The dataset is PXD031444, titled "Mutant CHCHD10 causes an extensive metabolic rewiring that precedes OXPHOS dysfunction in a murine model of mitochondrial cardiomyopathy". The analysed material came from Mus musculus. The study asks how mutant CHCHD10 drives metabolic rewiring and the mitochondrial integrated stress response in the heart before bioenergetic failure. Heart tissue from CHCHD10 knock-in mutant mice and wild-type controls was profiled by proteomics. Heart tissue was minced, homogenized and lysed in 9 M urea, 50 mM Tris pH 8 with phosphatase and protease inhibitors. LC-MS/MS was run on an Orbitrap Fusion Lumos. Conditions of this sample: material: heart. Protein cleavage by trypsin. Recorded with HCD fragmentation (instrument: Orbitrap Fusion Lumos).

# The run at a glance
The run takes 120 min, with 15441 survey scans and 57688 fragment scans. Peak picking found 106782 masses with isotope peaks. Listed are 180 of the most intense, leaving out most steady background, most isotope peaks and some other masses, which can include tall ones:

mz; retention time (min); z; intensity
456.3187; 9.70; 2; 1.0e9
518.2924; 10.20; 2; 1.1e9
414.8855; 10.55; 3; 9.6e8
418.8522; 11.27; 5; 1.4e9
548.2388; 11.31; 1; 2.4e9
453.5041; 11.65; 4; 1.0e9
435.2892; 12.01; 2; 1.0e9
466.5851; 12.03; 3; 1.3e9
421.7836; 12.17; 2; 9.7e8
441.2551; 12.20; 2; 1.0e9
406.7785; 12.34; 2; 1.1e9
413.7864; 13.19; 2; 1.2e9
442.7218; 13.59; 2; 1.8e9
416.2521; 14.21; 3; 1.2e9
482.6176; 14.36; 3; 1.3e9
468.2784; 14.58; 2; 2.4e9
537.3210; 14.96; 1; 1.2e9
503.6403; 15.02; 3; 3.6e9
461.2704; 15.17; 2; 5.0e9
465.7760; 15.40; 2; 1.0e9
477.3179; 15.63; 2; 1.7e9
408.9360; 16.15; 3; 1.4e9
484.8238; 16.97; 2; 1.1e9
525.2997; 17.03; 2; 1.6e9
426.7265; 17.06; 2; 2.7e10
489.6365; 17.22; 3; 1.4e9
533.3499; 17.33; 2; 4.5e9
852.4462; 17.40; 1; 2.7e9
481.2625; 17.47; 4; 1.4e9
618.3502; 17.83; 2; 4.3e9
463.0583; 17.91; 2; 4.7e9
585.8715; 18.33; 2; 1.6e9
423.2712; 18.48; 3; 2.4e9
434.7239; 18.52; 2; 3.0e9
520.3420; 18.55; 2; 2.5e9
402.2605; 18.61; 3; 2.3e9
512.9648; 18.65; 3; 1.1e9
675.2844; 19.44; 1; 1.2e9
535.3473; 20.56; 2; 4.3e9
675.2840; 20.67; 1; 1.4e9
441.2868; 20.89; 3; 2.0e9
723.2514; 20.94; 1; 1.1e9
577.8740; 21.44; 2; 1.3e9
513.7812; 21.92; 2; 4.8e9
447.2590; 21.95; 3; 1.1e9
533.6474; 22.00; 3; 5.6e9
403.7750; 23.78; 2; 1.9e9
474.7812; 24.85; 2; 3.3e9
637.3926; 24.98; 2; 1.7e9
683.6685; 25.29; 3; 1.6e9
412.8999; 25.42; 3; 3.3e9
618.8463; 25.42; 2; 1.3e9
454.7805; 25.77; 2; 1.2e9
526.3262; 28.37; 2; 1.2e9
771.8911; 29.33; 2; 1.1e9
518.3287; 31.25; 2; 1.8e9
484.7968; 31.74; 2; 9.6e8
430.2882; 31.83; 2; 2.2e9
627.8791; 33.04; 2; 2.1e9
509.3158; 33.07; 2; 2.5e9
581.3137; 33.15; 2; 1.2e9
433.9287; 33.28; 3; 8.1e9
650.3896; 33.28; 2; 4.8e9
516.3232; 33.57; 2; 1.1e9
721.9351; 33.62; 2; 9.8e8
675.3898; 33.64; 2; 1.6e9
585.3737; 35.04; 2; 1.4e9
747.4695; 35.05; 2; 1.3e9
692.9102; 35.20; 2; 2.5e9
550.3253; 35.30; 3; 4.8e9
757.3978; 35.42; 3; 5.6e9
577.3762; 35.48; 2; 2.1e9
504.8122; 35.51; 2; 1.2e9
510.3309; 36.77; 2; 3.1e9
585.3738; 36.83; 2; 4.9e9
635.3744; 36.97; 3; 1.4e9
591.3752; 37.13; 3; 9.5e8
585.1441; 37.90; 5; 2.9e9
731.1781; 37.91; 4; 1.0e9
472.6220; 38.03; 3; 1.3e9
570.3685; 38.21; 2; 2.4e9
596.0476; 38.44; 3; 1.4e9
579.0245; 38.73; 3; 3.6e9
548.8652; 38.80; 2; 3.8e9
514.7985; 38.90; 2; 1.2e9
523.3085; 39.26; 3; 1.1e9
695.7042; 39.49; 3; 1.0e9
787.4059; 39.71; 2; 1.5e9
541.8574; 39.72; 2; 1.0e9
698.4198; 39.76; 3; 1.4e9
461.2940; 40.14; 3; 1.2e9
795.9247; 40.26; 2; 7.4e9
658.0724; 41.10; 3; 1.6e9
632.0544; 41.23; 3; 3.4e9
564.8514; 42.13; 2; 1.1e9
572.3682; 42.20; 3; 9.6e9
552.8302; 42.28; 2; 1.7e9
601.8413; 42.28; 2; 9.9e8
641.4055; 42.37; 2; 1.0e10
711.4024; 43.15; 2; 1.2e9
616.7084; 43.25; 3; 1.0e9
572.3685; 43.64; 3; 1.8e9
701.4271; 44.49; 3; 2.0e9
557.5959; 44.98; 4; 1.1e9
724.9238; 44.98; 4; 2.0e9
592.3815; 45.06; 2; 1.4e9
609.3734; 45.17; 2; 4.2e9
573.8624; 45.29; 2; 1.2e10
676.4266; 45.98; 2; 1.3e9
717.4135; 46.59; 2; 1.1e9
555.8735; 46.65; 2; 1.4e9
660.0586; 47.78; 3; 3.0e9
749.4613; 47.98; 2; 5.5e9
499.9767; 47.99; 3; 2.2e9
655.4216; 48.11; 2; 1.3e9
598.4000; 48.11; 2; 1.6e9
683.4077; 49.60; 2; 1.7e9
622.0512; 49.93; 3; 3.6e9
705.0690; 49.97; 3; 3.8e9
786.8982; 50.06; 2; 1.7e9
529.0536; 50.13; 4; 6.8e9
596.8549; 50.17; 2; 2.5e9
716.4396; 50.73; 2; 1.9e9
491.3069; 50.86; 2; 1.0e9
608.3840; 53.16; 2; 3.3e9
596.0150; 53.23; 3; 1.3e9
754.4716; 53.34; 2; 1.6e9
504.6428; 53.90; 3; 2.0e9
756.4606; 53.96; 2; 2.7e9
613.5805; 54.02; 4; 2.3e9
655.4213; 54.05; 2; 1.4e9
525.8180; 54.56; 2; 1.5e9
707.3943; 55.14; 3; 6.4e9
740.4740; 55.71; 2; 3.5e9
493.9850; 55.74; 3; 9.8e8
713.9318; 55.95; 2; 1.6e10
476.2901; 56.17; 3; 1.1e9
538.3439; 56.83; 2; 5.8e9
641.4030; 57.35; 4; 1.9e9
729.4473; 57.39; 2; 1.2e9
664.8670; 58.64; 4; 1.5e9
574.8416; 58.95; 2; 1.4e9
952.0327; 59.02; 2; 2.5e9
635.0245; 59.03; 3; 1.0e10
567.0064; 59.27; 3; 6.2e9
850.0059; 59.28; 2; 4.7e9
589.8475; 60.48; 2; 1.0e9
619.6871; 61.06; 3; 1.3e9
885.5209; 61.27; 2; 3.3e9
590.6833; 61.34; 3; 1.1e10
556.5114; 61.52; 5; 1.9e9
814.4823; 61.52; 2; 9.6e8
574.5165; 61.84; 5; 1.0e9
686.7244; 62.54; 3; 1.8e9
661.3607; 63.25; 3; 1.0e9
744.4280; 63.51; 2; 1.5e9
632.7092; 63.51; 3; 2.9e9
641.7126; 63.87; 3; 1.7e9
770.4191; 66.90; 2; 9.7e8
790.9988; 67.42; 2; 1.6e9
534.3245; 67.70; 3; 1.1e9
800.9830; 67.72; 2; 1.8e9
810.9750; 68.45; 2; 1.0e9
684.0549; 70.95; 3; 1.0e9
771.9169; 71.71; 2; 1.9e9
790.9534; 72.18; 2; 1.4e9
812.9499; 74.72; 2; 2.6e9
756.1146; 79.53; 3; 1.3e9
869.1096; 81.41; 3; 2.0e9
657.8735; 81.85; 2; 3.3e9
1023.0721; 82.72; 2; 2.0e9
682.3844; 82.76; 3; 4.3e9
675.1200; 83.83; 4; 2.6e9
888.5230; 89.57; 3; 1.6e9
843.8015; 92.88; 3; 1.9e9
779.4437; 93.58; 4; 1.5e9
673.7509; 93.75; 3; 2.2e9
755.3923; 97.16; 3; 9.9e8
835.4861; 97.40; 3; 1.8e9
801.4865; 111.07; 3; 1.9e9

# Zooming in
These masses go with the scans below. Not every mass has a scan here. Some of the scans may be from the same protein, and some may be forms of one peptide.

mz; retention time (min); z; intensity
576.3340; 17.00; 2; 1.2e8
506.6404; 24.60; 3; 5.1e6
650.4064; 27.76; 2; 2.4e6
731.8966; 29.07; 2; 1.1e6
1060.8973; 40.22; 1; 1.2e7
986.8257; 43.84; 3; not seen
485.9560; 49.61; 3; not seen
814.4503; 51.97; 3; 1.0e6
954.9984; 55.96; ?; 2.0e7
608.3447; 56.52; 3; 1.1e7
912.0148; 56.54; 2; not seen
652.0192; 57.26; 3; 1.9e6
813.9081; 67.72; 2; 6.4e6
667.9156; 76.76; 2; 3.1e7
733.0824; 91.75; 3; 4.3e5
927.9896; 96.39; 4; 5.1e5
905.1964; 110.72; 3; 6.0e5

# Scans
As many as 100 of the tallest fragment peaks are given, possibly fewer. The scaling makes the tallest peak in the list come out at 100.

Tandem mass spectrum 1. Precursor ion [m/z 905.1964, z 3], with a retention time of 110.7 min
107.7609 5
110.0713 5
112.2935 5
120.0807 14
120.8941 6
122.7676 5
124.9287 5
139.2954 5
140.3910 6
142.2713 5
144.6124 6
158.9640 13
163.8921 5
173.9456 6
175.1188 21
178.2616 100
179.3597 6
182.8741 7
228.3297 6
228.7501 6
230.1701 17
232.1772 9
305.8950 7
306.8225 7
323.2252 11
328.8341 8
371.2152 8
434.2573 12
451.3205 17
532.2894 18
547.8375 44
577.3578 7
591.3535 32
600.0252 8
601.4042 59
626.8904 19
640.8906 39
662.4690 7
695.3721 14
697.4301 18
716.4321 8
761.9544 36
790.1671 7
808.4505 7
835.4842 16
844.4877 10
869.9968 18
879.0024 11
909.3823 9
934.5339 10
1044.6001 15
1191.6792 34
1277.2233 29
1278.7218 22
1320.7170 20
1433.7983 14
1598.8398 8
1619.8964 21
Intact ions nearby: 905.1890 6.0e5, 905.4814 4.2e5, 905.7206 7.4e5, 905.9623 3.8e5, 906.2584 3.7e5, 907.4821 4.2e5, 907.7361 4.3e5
Candidates, best first:
#1 [+304.2071]-EK[+304.2071]LDSVIEFSIQDSLLIR | 0.99
Source protein: Adenylate kinase 2, mitochondrial (Ak2, Q9WTP6)
Peaks accounted for: {"175.1188": "y_1", "601.4042": "y_5", "716.4321": "y_6", "844.4877": "y_7", "1044.6001": "y_9", "1191.6792": "y_10", "1320.7170": "y_11", "1433.7983": "y_12", "1619.8964": "y_14", "434.2573": "b_1", "547.8375": "b_4²⁺", "591.3535": "b_5²⁺", "640.8906": "b_6²⁺", "697.4301": "b_7²⁺", "761.9544": "b_8²⁺", "835.4842": "b_9²⁺", "879.0024": "b_10²⁺", "869.9968": "b_10-H2O²⁺", "120.0807": "imm F"}

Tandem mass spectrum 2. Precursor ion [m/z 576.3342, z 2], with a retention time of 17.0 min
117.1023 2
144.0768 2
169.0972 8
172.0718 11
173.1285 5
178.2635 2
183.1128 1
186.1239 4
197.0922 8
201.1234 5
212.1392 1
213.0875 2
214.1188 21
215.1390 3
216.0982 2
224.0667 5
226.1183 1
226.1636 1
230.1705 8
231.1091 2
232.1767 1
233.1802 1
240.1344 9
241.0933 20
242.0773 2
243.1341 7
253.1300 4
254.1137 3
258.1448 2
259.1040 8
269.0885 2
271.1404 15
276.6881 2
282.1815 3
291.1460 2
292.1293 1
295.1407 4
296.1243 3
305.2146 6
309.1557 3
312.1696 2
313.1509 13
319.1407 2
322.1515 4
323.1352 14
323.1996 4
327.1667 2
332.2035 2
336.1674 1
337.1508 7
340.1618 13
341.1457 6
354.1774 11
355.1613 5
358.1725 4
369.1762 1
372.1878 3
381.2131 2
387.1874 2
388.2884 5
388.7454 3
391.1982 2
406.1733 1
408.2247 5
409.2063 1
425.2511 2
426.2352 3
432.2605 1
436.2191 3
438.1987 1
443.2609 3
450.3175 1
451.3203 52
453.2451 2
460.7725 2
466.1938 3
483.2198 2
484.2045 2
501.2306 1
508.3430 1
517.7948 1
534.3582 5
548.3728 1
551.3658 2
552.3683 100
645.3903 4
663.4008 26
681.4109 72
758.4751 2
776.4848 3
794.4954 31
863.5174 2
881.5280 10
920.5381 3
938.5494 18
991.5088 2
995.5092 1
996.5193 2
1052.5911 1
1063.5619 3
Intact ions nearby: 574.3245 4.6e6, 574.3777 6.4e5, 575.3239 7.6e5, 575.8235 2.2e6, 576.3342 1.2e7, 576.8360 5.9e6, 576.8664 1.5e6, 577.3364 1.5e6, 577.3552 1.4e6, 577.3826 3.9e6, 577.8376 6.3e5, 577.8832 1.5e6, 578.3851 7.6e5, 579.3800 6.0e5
Candidates, best first:
#1 VNGSLETK[+304.2071] | 0.99
Source protein: Non-selective voltage-gated ion channel VDAC1 (Vdac1, Q60932)
Peaks accounted for: {"451.3203": "y_1", "552.3683": "y_2", "681.4109": "y_3", "794.4954": "y_4", "881.5280": "y_5", "938.5494": "y_6", "1052.5911": "y_7", "214.1188": "b_2", "271.1404": "b_3", "358.1725": "b_4", "534.3582": "y_2-H2O", "663.4008": "y_3-H2O", "776.4848": "y_4-H2O", "388.7454": "y_4-H2O²⁺", "863.5174": "y_5-H2O", "432.2605": "y_5-H2O²⁺", "920.5381": "y_6-H2O", "460.7725": "y_6-H2O²⁺", "517.7948": "y_7-H2O²⁺", "197.0922": "b_2-NH3", "253.1300": "b_3-H2O", "254.1137": "b_3-NH3", "340.1618": "b_4-H2O", "341.1457": "b_4-NH3", "453.2451": "b_5-H2O", "186.1239": "a_2", "144.0768": "int(NG-CO)", "172.0718": "int(NG)", "173.1285": "int(SL-CO)", "183.1128": "int(SL-H2O)", "201.1234": "int(SL)", "215.1390": "int(LE-CO)", "240.1344": "int(GSL-H2O)", "241.0933": "int(NGS-H2O)", "243.1341": "int(LE)", "258.1448": "int(GSL)", "259.1040": "int(NGS)", "372.1878": "int(NGSL)", "387.1874": "int(GSLE)", "305.2146": "tag ion"}

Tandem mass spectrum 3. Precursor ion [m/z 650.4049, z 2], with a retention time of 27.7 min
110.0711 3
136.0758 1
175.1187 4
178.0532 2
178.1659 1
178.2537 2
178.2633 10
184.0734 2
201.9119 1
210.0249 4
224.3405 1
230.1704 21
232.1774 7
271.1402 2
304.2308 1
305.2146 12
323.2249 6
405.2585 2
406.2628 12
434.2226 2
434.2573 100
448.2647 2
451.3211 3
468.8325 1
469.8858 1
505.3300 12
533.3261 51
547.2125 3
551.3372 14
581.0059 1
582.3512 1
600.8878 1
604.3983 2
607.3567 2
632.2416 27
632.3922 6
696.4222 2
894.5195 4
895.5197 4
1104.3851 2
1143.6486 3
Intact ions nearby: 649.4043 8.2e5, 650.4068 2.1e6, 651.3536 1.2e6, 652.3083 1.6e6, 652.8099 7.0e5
Candidates, best first: not identified

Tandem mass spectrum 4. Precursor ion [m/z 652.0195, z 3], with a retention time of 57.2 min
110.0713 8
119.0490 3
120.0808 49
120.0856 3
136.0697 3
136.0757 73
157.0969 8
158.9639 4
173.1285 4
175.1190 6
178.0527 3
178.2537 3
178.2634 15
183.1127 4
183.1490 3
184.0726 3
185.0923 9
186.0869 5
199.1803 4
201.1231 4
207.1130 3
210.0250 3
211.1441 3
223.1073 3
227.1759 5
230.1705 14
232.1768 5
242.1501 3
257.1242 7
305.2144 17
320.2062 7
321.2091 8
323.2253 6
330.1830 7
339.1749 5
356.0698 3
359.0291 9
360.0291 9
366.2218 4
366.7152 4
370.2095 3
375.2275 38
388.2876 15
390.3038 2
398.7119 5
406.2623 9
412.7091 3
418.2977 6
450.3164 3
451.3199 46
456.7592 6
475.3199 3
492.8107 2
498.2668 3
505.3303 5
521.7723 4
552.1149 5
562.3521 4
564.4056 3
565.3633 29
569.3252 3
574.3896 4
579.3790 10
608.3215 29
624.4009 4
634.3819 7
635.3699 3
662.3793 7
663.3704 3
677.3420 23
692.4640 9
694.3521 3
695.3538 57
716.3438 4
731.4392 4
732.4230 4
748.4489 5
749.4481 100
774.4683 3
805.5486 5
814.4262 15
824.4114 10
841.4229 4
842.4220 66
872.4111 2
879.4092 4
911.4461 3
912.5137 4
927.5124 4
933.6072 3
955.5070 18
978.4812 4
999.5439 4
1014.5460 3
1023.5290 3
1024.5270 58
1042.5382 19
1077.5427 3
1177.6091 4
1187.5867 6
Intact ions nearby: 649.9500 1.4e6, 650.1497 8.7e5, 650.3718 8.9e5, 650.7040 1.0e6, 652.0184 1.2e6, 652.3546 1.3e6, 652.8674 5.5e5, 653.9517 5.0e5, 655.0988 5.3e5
Candidates, best first:
#1 [+304.2071]-TSDSFLSYPSNK[+304.2071] | 0.99
Source protein: Coiled-coil domain-containing protein 141 (Ccdc141, E9Q8Q6)
Peaks accounted for: {"451.3199": "y_1", "565.3633": "y_2", "749.4481": "y_4", "375.2275": "y_4²⁺", "912.5137": "y_5", "456.7592": "y_5²⁺", "999.5439": "y_6", "406.2623": "b_1", "608.3215": "b_3", "695.3538": "b_4", "842.4220": "b_5", "955.5070": "b_6", "1042.5382": "b_7", "634.3819": "y_3-H2O", "635.3699": "y_3-NH3", "731.4392": "y_4-H2O", "732.4230": "y_4-NH3", "366.2218": "y_4-H2O²⁺", "366.7152": "y_4-NH3²⁺", "677.3420": "b_4-H2O", "824.4114": "b_5-H2O", "1024.5270": "b_7-H2O", "1187.5867": "b_8-H2O", "814.4262": "a_5", "927.5124": "a_6", "1014.5460": "a_7", "157.0969": "int(PS-CO)", "173.1285": "int(LS-CO)", "183.1127": "int(LS-H2O)", "185.0923": "int(PS)", "201.1231": "int(LS)", "120.0808": "imm F", "136.0757": "imm Y", "305.2144": "tag ion"}

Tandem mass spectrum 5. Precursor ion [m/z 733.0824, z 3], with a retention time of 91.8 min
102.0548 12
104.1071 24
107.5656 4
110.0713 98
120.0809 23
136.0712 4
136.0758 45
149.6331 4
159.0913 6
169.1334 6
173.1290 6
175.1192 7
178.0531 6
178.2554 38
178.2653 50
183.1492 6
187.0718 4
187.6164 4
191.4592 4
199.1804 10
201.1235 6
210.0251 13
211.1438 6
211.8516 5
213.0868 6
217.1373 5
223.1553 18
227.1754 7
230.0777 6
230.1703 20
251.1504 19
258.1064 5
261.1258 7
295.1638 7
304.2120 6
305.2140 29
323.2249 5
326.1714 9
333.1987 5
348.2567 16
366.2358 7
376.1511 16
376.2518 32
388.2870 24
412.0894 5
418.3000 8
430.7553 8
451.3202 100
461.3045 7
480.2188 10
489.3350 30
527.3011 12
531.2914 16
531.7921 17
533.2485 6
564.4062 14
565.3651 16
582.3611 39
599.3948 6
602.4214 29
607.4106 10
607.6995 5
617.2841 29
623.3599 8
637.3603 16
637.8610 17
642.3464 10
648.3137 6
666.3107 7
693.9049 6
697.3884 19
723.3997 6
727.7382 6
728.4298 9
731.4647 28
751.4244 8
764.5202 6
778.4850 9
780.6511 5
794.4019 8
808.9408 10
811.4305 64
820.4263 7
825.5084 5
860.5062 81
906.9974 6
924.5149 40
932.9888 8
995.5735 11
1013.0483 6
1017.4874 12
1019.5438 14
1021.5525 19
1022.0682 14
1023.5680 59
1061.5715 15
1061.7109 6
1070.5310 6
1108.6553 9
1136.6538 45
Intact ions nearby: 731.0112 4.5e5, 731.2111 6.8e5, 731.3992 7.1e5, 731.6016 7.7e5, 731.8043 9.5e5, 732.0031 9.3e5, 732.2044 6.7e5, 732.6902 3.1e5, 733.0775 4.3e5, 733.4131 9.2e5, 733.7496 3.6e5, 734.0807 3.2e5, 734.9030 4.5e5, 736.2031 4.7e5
Candidates, best first:
#1 [+304.2071]-AIIEEYLHLNDMK[+304.2071] | 0.99
Source protein: Eukaryotic translation initiation factor 4 gamma 1 (Eif4g1, Q6NZJ6)
Peaks accounted for: {"451.3202": "y_1", "582.3611": "y_2", "697.3884": "y_3", "811.4305": "y_4", "924.5149": "y_5", "1061.5715": "y_6", "531.2914": "y_6²⁺", "376.2518": "b_1", "489.3350": "b_2", "602.4214": "b_3", "731.4647": "b_4", "860.5062": "b_5", "1023.5680": "b_6", "1136.6538": "b_7", "637.3603": "b_8²⁺", "693.9049": "b_9²⁺", "794.4019": "y_4-NH3", "348.2567": "a_1", "995.5735": "a_6", "1108.6553": "a_7", "199.1804": "int(II-CO)", "223.1553": "int(LH-CO)", "227.1754": "int(II)", "230.0777": "int(ND)", "251.1504": "int(LH)", "480.2188": "int(HLND)", "527.3011": "int(YLHL)", "102.0548": "imm E", "110.0713": "imm H", "136.0758": "imm Y", "305.2140": "tag ion", "531.7921": "y_6²⁺ 13C", "637.8610": "b_8²⁺ 13C"}

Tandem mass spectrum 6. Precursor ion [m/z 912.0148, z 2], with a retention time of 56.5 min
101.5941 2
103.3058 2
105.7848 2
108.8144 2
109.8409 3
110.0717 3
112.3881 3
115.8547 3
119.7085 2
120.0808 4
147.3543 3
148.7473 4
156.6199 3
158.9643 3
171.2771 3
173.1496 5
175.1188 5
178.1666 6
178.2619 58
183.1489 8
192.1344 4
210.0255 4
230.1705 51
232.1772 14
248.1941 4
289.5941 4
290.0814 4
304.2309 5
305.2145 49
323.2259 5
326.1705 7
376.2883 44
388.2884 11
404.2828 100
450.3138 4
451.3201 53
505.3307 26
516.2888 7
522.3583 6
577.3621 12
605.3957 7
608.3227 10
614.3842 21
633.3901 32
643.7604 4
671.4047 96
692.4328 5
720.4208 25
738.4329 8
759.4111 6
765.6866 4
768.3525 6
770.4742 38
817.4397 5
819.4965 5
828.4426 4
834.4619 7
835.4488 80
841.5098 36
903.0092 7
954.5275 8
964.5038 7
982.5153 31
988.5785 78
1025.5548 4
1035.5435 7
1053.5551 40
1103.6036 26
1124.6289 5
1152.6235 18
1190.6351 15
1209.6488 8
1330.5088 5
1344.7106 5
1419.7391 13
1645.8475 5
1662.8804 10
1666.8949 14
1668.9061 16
Candidates, best first:
#1 [+304.2071]-VTQSN[+0.9840]FAVGYK[+304.2071] | 0.99
Source protein: Non-selective voltage-gated ion channel VDAC1 (Vdac1, Q60932)
Peaks accounted for: {"451.3201": "y_1", "614.3842": "y_2", "671.4047": "y_3", "770.4742": "y_4", "841.5098": "y_5", "988.5785": "y_6", "1103.6036": "y_7", "1190.6351": "y_8", "1419.7391": "y_10", "404.2828": "b_1", "505.3307": "b_2", "633.3901": "b_3", "720.4208": "b_4", "835.4488": "b_5", "982.5153": "b_6", "1053.5551": "b_7", "1152.6235": "b_8", "1209.6488": "b_9", "817.4397": "b_5-H2O", "964.5038": "b_6-H2O", "1035.5435": "b_7-H2O", "376.2883": "a_1", "605.3957": "a_3", "954.5275": "a_6", "1025.5548": "a_7", "1124.6289": "a_8", "903.0092": "precursor-H2O²⁺", "120.0808": "imm F", "305.2145": "tag ion"}

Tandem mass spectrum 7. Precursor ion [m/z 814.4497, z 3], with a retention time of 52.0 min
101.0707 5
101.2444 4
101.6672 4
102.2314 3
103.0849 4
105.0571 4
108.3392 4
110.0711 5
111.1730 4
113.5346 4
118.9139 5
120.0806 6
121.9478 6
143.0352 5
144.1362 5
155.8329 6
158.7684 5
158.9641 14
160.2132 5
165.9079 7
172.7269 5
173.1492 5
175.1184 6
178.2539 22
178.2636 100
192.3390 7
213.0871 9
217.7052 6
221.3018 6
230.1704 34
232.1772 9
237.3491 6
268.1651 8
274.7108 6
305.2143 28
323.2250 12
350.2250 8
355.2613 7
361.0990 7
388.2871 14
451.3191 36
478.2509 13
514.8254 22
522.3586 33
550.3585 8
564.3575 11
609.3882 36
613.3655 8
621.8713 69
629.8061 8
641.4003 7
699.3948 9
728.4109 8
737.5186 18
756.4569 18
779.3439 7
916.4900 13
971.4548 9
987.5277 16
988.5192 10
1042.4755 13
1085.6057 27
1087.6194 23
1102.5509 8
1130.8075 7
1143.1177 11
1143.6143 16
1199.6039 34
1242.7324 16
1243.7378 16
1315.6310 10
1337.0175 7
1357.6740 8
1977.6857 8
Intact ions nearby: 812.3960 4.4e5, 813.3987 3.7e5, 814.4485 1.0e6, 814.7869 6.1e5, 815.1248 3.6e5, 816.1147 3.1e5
Candidates, best first:
#1 [+304.2071]-K[+304.2071]YQVDPDAC[+57.0215]FSAK[+304.2071] | 0.99
Source protein: Non-selective voltage-gated ion channel VDAC1 (Vdac1, Q60932)
Peaks accounted for: {"451.3191": "y_1", "522.3586": "y_2", "609.3882": "y_3", "756.4569": "y_4", "916.4900": "y_5", "987.5277": "y_6", "1102.5509": "y_7", "1199.6039": "y_8", "737.5186": "b_1", "514.8254": "b_3²⁺", "564.3575": "b_4²⁺", "1242.7324": "b_5", "621.8713": "b_5²⁺", "613.3655": "b_5-NH3²⁺", "101.0707": "imm Q", "120.0806": "imm F", "305.2143": "tag ion", "1243.7378": "b_5 13C"}

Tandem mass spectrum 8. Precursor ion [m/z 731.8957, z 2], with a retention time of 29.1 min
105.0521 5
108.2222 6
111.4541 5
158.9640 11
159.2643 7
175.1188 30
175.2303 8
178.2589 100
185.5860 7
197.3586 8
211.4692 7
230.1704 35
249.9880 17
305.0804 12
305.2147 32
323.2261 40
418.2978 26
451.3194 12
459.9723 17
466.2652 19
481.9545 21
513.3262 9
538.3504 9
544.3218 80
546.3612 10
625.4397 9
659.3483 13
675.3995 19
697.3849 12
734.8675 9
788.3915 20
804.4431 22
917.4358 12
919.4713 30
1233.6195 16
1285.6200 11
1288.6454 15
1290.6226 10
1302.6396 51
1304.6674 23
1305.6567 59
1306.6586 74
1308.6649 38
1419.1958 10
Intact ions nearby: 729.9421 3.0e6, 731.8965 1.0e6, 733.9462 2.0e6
Candidates, best first:
#1 [+304.2071]-LQEEDQQLR | 0.99
Source protein: Growth factor receptor-bound protein 10 (Grb10, Q60760)
Peaks accounted for: {"175.1188": "y_1", "544.3218": "y_4", "659.3483": "y_5", "788.3915": "y_6", "917.4358": "y_7", "418.2978": "b_1", "546.3612": "b_2", "675.3995": "b_3", "804.4431": "b_4", "919.4713": "b_5", "305.2147": "tag ion"}

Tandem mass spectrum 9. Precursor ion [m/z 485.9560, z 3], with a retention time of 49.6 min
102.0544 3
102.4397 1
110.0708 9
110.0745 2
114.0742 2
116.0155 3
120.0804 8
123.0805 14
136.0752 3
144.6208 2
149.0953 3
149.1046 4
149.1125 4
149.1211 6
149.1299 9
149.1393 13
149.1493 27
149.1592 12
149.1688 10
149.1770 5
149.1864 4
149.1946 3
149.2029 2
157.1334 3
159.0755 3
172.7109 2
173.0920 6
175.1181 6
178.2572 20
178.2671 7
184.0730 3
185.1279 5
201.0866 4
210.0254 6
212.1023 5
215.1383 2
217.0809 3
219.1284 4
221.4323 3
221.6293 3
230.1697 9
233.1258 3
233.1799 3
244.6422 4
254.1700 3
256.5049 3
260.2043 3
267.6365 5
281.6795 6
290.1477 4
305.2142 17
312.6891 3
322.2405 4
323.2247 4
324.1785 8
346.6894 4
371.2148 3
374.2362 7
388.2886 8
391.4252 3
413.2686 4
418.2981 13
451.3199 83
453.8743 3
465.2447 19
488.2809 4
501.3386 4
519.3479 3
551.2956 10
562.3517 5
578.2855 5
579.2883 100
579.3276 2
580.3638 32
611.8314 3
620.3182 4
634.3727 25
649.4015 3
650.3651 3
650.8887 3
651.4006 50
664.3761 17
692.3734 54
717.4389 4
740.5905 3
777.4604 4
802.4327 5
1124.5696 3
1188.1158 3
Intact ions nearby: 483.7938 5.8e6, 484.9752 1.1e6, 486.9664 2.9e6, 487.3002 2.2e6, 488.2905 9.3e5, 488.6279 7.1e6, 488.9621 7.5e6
Candidates, best first:
#1 [+304.2071]-C[+57.0215]NLLAEK[+304.2071] | 0.99
Source protein: Alpha-2-HS-glycoprotein (Ahsg, P29699)
Peaks accounted for: {"451.3199": "y_1", "580.3638": "y_2", "651.4006": "y_3", "465.2447": "b_1", "579.2883": "b_2", "692.3734": "b_3", "562.3517": "y_2-H2O", "281.6795": "y_2-H2O²⁺", "634.3727": "y_3-NH3", "374.2362": "y_4-NH3²⁺", "551.2956": "a_2", "664.3761": "a_3", "157.1334": "int(LA-CO)", "173.0920": "int(AE-CO)", "185.1279": "int(LA)", "201.0866": "int(AE)", "102.0544": "imm E", "305.2142": "tag ion"}

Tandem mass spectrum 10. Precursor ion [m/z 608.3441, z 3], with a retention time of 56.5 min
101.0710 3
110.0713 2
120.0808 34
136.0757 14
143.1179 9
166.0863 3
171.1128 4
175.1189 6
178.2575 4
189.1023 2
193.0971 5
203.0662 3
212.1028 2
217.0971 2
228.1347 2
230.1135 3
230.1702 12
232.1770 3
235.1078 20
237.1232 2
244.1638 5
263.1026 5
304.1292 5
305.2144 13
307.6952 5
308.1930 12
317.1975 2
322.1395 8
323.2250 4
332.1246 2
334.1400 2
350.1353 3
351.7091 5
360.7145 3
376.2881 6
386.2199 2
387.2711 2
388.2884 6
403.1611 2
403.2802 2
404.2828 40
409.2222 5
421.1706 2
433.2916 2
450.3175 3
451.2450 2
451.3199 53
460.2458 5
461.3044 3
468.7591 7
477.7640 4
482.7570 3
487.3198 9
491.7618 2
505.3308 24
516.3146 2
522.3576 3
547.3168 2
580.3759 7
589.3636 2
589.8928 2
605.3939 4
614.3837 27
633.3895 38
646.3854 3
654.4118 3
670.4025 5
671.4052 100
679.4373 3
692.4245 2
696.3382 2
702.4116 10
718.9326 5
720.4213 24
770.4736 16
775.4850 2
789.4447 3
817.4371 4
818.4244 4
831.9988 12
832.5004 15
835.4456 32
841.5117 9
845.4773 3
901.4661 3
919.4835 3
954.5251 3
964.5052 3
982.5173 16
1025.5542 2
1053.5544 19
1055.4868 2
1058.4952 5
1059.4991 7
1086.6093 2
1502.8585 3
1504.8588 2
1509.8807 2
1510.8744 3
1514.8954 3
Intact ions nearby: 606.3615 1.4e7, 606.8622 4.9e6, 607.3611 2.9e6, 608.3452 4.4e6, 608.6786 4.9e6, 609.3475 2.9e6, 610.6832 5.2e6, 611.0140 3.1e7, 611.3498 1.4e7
The same neutral mass as scan 6, in a different charge state and at about the same time. Recurring here: that scan's b_5, b_6, b_7, y_1, y_2, y_3, y_4 and y_5.
Candidates, best first:
#1 [+304.2071]-VTQSN[+0.9840]FAVGYK[+304.2071] | 0.99
Source protein: Non-selective voltage-gated ion channel VDAC1 (Vdac1, Q60932)
Peaks accounted for: {"451.3199": "y_1", "614.3837": "y_2", "307.6952": "y_2²⁺", "671.4052": "y_3", "770.4736": "y_4", "841.5117": "y_5", "404.2828": "b_1", "505.3308": "b_2", "633.3895": "b_3", "720.4213": "b_4", "835.4456": "b_5", "982.5173": "b_6", "1053.5544": "b_7", "487.3198": "b_2-H2O", "702.4116": "b_4-H2O", "817.4371": "b_5-H2O", "818.4244": "b_5-NH3", "964.5052": "b_6-H2O", "376.2881": "a_1", "605.3939": "a_3", "692.4245": "a_4", "954.5251": "a_6", "1025.5542": "a_7", "143.1179": "int(AV-CO)", "171.1128": "int(AV)", "203.0662": "int(SN[+0.9840])", "212.1028": "int(TQ-H2O)", "228.1347": "int(AVG)", "230.1135": "int(TQ)", "235.1078": "int(N[+0.9840]F-CO)", "263.1026": "int(N[+0.9840]F)", "332.1246": "int(SN[+0.9840]F-H2O)", "334.1400": "int(N[+0.9840]FA)", "350.1353": "int(SN[+0.9840]F)", "421.1706": "int(SN[+0.9840]FA)", "101.0710": "imm Q", "120.0808": "imm F", "136.0757": "imm Y", "305.2144": "tag ion"}

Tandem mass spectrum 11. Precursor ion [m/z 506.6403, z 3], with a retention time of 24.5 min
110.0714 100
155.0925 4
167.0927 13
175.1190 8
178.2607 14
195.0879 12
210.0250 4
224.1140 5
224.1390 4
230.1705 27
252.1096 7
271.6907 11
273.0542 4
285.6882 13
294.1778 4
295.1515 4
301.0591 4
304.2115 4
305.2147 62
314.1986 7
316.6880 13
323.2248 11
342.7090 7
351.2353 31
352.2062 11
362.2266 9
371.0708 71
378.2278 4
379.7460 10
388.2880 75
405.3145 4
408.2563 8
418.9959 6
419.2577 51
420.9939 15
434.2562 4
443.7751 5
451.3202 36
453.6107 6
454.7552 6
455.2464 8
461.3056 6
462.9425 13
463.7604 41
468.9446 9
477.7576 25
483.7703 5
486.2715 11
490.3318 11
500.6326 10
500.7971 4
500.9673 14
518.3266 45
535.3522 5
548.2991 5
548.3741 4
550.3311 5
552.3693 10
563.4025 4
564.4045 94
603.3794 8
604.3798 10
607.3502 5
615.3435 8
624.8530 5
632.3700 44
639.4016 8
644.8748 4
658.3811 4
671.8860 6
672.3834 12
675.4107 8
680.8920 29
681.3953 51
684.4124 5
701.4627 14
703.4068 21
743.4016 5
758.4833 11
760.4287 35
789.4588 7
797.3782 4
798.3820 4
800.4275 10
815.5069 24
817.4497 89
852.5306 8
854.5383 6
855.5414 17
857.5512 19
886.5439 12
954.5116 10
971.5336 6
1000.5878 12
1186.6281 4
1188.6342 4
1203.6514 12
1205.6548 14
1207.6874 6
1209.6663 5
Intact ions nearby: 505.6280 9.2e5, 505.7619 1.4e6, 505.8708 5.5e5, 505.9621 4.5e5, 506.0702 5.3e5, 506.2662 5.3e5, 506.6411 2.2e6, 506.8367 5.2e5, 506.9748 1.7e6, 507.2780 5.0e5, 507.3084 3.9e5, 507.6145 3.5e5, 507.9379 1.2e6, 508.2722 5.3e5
Candidates, best first:
#1 [+304.2071]-NVNAGGHK[+304.2071]L | 0.99
Source protein: Non-selective voltage-gated ion channel VDAC1 (Vdac1, Q60932)
Peaks accounted for: {"564.4045": "y_2", "701.4627": "y_3", "351.2353": "y_3²⁺", "758.4833": "y_4", "379.7460": "y_4²⁺", "815.5069": "y_5", "408.2563": "y_5²⁺", "886.5439": "y_6", "443.7751": "y_6²⁺", "1000.5878": "y_7", "500.7971": "y_7²⁺", "550.3311": "y_8²⁺", "419.2577": "b_1", "518.3266": "b_2", "632.3700": "b_3", "703.4068": "b_4", "760.4287": "b_5", "817.4497": "b_6", "954.5116": "b_7", "477.7576": "b_7²⁺", "615.3435": "b_3-NH3", "743.4016": "b_5-NH3", "800.4275": "b_6-NH3", "490.3318": "a_2", "604.3798": "a_3", "675.4107": "a_4", "789.4588": "a_6", "500.6326": "precursor-H2O³⁺", "500.9673": "precursor-NH3³⁺", "167.0927": "int(GH-CO)", "195.0879": "int(GH)", "252.1096": "int(GGH)", "684.4124": "int(GGHK[+304.2071])", "110.0714": "imm H", "305.2147": "tag ion"}

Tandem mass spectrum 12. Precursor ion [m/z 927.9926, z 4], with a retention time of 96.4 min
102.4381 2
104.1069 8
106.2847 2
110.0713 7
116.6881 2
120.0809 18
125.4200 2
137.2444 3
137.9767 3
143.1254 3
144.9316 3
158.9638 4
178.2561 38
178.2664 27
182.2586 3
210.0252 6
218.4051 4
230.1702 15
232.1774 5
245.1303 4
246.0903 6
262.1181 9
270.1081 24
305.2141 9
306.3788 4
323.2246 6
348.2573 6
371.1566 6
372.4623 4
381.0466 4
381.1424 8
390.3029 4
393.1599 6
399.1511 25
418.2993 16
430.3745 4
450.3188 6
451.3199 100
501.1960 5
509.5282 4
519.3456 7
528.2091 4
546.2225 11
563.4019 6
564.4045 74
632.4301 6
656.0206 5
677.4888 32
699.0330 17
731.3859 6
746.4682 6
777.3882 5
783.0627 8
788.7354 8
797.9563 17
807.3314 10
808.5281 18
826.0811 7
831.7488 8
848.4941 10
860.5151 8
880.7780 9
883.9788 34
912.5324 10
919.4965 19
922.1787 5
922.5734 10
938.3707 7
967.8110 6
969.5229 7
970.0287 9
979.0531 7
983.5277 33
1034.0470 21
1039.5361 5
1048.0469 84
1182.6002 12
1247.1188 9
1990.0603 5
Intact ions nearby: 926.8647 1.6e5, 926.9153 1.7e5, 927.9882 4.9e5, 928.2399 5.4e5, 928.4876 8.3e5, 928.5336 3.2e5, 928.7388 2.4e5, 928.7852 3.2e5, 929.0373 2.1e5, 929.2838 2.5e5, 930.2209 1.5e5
Candidates, best first:
#1 [+304.2071]-ITLNNVGHLRGDGDAQEPGDEFFNMLIK[+304.2071] | 0.99
Source protein: G-protein-signaling modulator 1 (Gpsm1, Q6IR34)
Peaks accounted for: {"451.3199": "y_1", "564.4045": "y_2", "677.4888": "y_3", "808.5281": "y_4", "922.5734": "y_5", "418.2993": "b_1", "519.3456": "b_2", "632.4301": "b_3", "746.4682": "b_4", "860.5151": "b_5", "797.9563": "b_12²⁺", "883.9788": "b_14²⁺", "919.4965": "b_15²⁺", "983.5277": "b_16²⁺", "656.0206": "b_16³⁺", "1048.0469": "b_17²⁺", "699.0330": "b_17³⁺", "731.3859": "b_18³⁺", "1182.6002": "b_20²⁺", "788.7354": "b_20³⁺", "1247.1188": "b_21²⁺", "831.7488": "b_21³⁺", "880.7780": "b_22³⁺", "967.8110": "b_24³⁺", "1039.5361": "b_17-NH3²⁺", "390.3029": "a_1", "245.1303": "int(ML)", "246.0903": "int(NM)", "262.1181": "int(FN)", "270.1081": "int(PGD)", "393.1599": "int(FNM)", "399.1511": "int(EPGD)", "546.2225": "int(PGDEF)", "110.0713": "imm H", "120.0809": "imm F", "305.2141": "tag ion"}

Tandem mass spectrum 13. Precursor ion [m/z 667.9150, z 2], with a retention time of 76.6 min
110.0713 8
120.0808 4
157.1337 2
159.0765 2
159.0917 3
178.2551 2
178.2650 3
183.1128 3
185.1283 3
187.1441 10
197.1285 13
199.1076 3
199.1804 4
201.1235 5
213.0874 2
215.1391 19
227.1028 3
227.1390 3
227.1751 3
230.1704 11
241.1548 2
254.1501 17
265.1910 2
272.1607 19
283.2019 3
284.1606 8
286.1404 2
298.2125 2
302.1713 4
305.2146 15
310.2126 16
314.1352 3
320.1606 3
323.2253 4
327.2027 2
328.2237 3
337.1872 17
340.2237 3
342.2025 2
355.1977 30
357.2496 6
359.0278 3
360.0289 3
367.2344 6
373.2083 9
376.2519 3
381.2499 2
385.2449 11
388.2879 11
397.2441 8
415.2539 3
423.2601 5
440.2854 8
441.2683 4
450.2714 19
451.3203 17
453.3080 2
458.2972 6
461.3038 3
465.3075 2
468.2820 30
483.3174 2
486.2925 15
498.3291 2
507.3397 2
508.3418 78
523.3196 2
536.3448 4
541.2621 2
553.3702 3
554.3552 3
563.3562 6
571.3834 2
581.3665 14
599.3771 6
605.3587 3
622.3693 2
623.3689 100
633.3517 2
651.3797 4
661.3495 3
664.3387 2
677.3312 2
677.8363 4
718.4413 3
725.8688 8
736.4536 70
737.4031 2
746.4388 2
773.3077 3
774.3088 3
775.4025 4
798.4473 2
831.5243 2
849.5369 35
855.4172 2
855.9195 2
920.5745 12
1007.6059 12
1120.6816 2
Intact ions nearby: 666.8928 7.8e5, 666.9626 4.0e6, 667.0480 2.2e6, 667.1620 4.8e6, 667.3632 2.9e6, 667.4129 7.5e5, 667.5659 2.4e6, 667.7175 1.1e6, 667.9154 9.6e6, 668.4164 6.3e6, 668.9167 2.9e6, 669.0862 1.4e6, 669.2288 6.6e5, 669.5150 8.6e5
Candidates, best first:
#1 LTLSALLDGK[+304.2071] | 0.70
#2 LTLSALIDGK[+304.2071] | 0.30
The I/L forms fit the peaks equally well.
Source protein: Non-selective voltage-gated ion channel VDAC1 (Vdac1, Q60932) (or a close relative)
Fragments explained for the first candidate: {"451.3203": "y_1", "508.3418": "y_2", "623.3689": "y_3", "736.4536": "y_4", "849.5369": "y_5", "920.5745": "y_6", "1007.6059": "y_7", "1120.6816": "y_8", "215.1391": "b_2", "328.2237": "b_3", "415.2539": "b_4", "486.2925": "b_5", "599.3771": "b_6", "605.3587": "y_3-H2O", "718.4413": "y_4-H2O", "831.5243": "y_5-H2O", "197.1285": "b_2-H2O", "310.2126": "b_3-H2O", "397.2441": "b_4-H2O", "468.2820": "b_5-H2O", "581.3665": "b_6-H2O", "187.1441": "a_2", "458.2972": "a_5", "571.3834": "a_6", "157.1337": "int(AL-CO)", "159.0765": "int(SA)", "183.1128": "int(LS-H2O)", "185.1283": "int(AL)", "199.1804": "int(LL-CO)", "201.1235": "int(LS)", "227.1751": "int(LL)", "254.1501": "int(LSA-H2O)", "272.1607": "int(LSA)", "284.1606": "int(TLS-H2O)", "286.1404": "int(LDG)", "298.2125": "int(ALL)", "302.1713": "int(TLS)", "342.2025": "int(LLD)", "373.2083": "int(TLSA)", "385.2449": "int(LSAL)", "305.2146": "tag ion"}

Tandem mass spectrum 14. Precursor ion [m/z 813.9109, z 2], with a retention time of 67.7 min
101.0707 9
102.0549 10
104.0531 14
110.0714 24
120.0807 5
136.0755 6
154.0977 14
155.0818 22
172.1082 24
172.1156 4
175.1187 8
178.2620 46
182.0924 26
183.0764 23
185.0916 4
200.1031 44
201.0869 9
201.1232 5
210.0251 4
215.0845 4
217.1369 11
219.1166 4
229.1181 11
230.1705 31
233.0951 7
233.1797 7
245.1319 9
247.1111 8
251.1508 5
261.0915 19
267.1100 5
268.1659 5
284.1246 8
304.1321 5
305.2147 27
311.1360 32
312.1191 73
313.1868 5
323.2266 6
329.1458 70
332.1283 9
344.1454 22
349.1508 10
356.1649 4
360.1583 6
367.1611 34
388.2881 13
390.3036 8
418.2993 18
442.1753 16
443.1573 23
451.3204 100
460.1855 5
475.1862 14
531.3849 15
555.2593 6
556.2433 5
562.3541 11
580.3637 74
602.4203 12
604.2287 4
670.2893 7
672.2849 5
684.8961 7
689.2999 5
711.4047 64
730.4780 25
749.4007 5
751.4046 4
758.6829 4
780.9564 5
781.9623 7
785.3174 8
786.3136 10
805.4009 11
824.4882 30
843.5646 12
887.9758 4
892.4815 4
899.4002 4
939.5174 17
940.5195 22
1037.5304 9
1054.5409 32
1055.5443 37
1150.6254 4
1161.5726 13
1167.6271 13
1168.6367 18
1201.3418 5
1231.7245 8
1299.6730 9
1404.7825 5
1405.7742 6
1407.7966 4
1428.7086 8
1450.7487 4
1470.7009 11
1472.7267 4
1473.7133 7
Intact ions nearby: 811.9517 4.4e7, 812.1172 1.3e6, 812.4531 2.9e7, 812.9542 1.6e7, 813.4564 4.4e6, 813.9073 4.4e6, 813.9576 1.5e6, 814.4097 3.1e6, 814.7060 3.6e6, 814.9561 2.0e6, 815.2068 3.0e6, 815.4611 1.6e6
Candidates, best first:
#1 QAEMLDDLMEK[+304.2071] | 0.99
Source protein: Adenylate kinase 2, mitochondrial (Ak2, Q9WTP6)
Peaks accounted for: {"451.3204": "y_1", "580.3637": "y_2", "711.4047": "y_3", "824.4882": "y_4", "939.5174": "y_5", "1054.5409": "y_6", "1167.6271": "y_7", "200.1031": "b_2", "329.1458": "b_3", "460.1855": "b_4", "562.3541": "y_2-H2O", "182.0924": "b_2-H2O", "183.0764": "b_2-NH3", "311.1360": "b_3-H2O", "312.1191": "b_3-NH3", "442.1753": "b_4-H2O", "443.1573": "b_4-NH3", "555.2593": "b_5-H2O", "556.2433": "b_5-NH3", "670.2893": "b_6-H2O", "785.3174": "b_7-H2O", "101.0707": "a_1", "172.1082": "a_2", "805.4009": "precursor-NH3²⁺", "201.0869": "int(AE)", "201.1232": "int(LD-CO)", "217.1369": "int(ML-CO)", "229.1181": "int(LD)", "233.0951": "int(EM-CO)", "245.1319": "int(ML)", "261.0915": "int(EM)", "332.1283": "int(AEM)", "344.1454": "int(LDD)", "360.1583": "int(MLD)", "475.1862": "int(MLDD)", "102.0549": "imm E", "104.0531": "imm M", "305.2147": "tag ion", "1055.5443": "y_6 13C", "1168.6367": "y_7 13C"}

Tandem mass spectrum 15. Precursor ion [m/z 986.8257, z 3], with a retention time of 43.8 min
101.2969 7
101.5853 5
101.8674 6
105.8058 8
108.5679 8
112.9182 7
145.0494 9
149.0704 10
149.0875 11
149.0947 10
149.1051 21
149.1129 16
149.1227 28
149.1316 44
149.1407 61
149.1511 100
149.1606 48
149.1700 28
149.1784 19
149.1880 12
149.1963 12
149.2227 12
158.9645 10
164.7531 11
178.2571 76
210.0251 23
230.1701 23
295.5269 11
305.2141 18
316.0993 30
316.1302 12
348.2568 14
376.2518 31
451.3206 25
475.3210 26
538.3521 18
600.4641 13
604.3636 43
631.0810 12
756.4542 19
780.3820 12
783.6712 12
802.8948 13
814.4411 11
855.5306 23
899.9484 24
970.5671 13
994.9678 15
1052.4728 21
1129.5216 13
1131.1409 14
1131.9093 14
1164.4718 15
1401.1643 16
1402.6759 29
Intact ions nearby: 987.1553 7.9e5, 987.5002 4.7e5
Candidates, best first:
#1 [+304.2071]-AVEPSQEN[+0.9840]GAREENGDDVFASK[+304.2071] | 0.80
#2 anything else | 0.20
Source protein: CapZ-interacting protein (Rcsd1, Q3UZA1), if the peptide is right
Peaks accounted for: {"451.3206": "y_1", "538.3521": "y_2", "756.4542": "y_4", "855.5306": "y_5", "899.9484": "y_14²⁺", "1129.5216": "y_18²⁺", "376.2518": "b_1", "475.3210": "b_2", "604.3636": "b_3", "994.9678": "b_16²⁺", "1052.4728": "b_17²⁺", "348.2568": "a_1", "305.2141": "tag ion"}

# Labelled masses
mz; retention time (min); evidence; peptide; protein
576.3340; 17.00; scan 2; VNGSLETK[+304.2071]; Vdac1
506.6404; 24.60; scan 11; [+304.2071]-NVNAGGHK[+304.2071]L; Vdac1
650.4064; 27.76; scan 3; not assigned; -
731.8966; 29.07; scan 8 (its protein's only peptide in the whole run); [+304.2071]-LQEEDQQLR; Grb10 (rests on one peptide)
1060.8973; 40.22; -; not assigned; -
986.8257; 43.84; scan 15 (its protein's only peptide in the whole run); [+304.2071]-AVEPSQEN[+0.9840]GAREENGDDVFASK[+304.2071] (uncertain); Rcsd1, if the peptide is right (rests on one peptide)
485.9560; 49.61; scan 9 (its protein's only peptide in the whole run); [+304.2071]-C[+57.0215]NLLAEK[+304.2071]; Ahsg (rests on one peptide)
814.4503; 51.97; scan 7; [+304.2071]-K[+304.2071]YQVDPDAC[+57.0215]FSAK[+304.2071]; Vdac1
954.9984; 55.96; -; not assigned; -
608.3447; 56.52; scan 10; [+304.2071]-VTQSN[+0.9840]FAVGYK[+304.2071]; Vdac1
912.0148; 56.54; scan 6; [+304.2071]-VTQSN[+0.9840]FAVGYK[+304.2071]; Vdac1
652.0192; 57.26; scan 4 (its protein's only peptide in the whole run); [+304.2071]-TSDSFLSYPSNK[+304.2071]; Ccdc141 (rests on one peptide)
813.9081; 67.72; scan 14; QAEMLDDLMEK[+304.2071]; Ak2
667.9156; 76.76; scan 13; LTLSALLDGK[+304.2071] (I or L uncertain); Vdac1 (or a close relative)
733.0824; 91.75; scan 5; [+304.2071]-AIIEEYLHLNDMK[+304.2071]; Eif4g1
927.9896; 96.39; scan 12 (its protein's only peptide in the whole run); [+304.2071]-ITLNNVGHLRGDGDAQEPGDEFFNMLIK[+304.2071]; Gpsm1 (rests on one peptide)
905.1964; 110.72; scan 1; [+304.2071]-EK[+304.2071]LDSVIEFSIQDSLLIR; Ak2

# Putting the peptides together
- Scans 1 and 14: 2 peptides of Adenylate kinase 2, mitochondrial (Ak2, Q9WTP6). These scans cover residues 107-117 and 120-137 of its 239 residues.
- Scans 2, 6, 7, 10, 11 and 13: 5 peptides of Non-selective voltage-gated ion channel VDAC1 (Vdac1, Q60932). These scans cover residues 67-74, 177-187, 237-249 and 270-288 of its 296 residues. 1 of the peptides could also come from a close relative.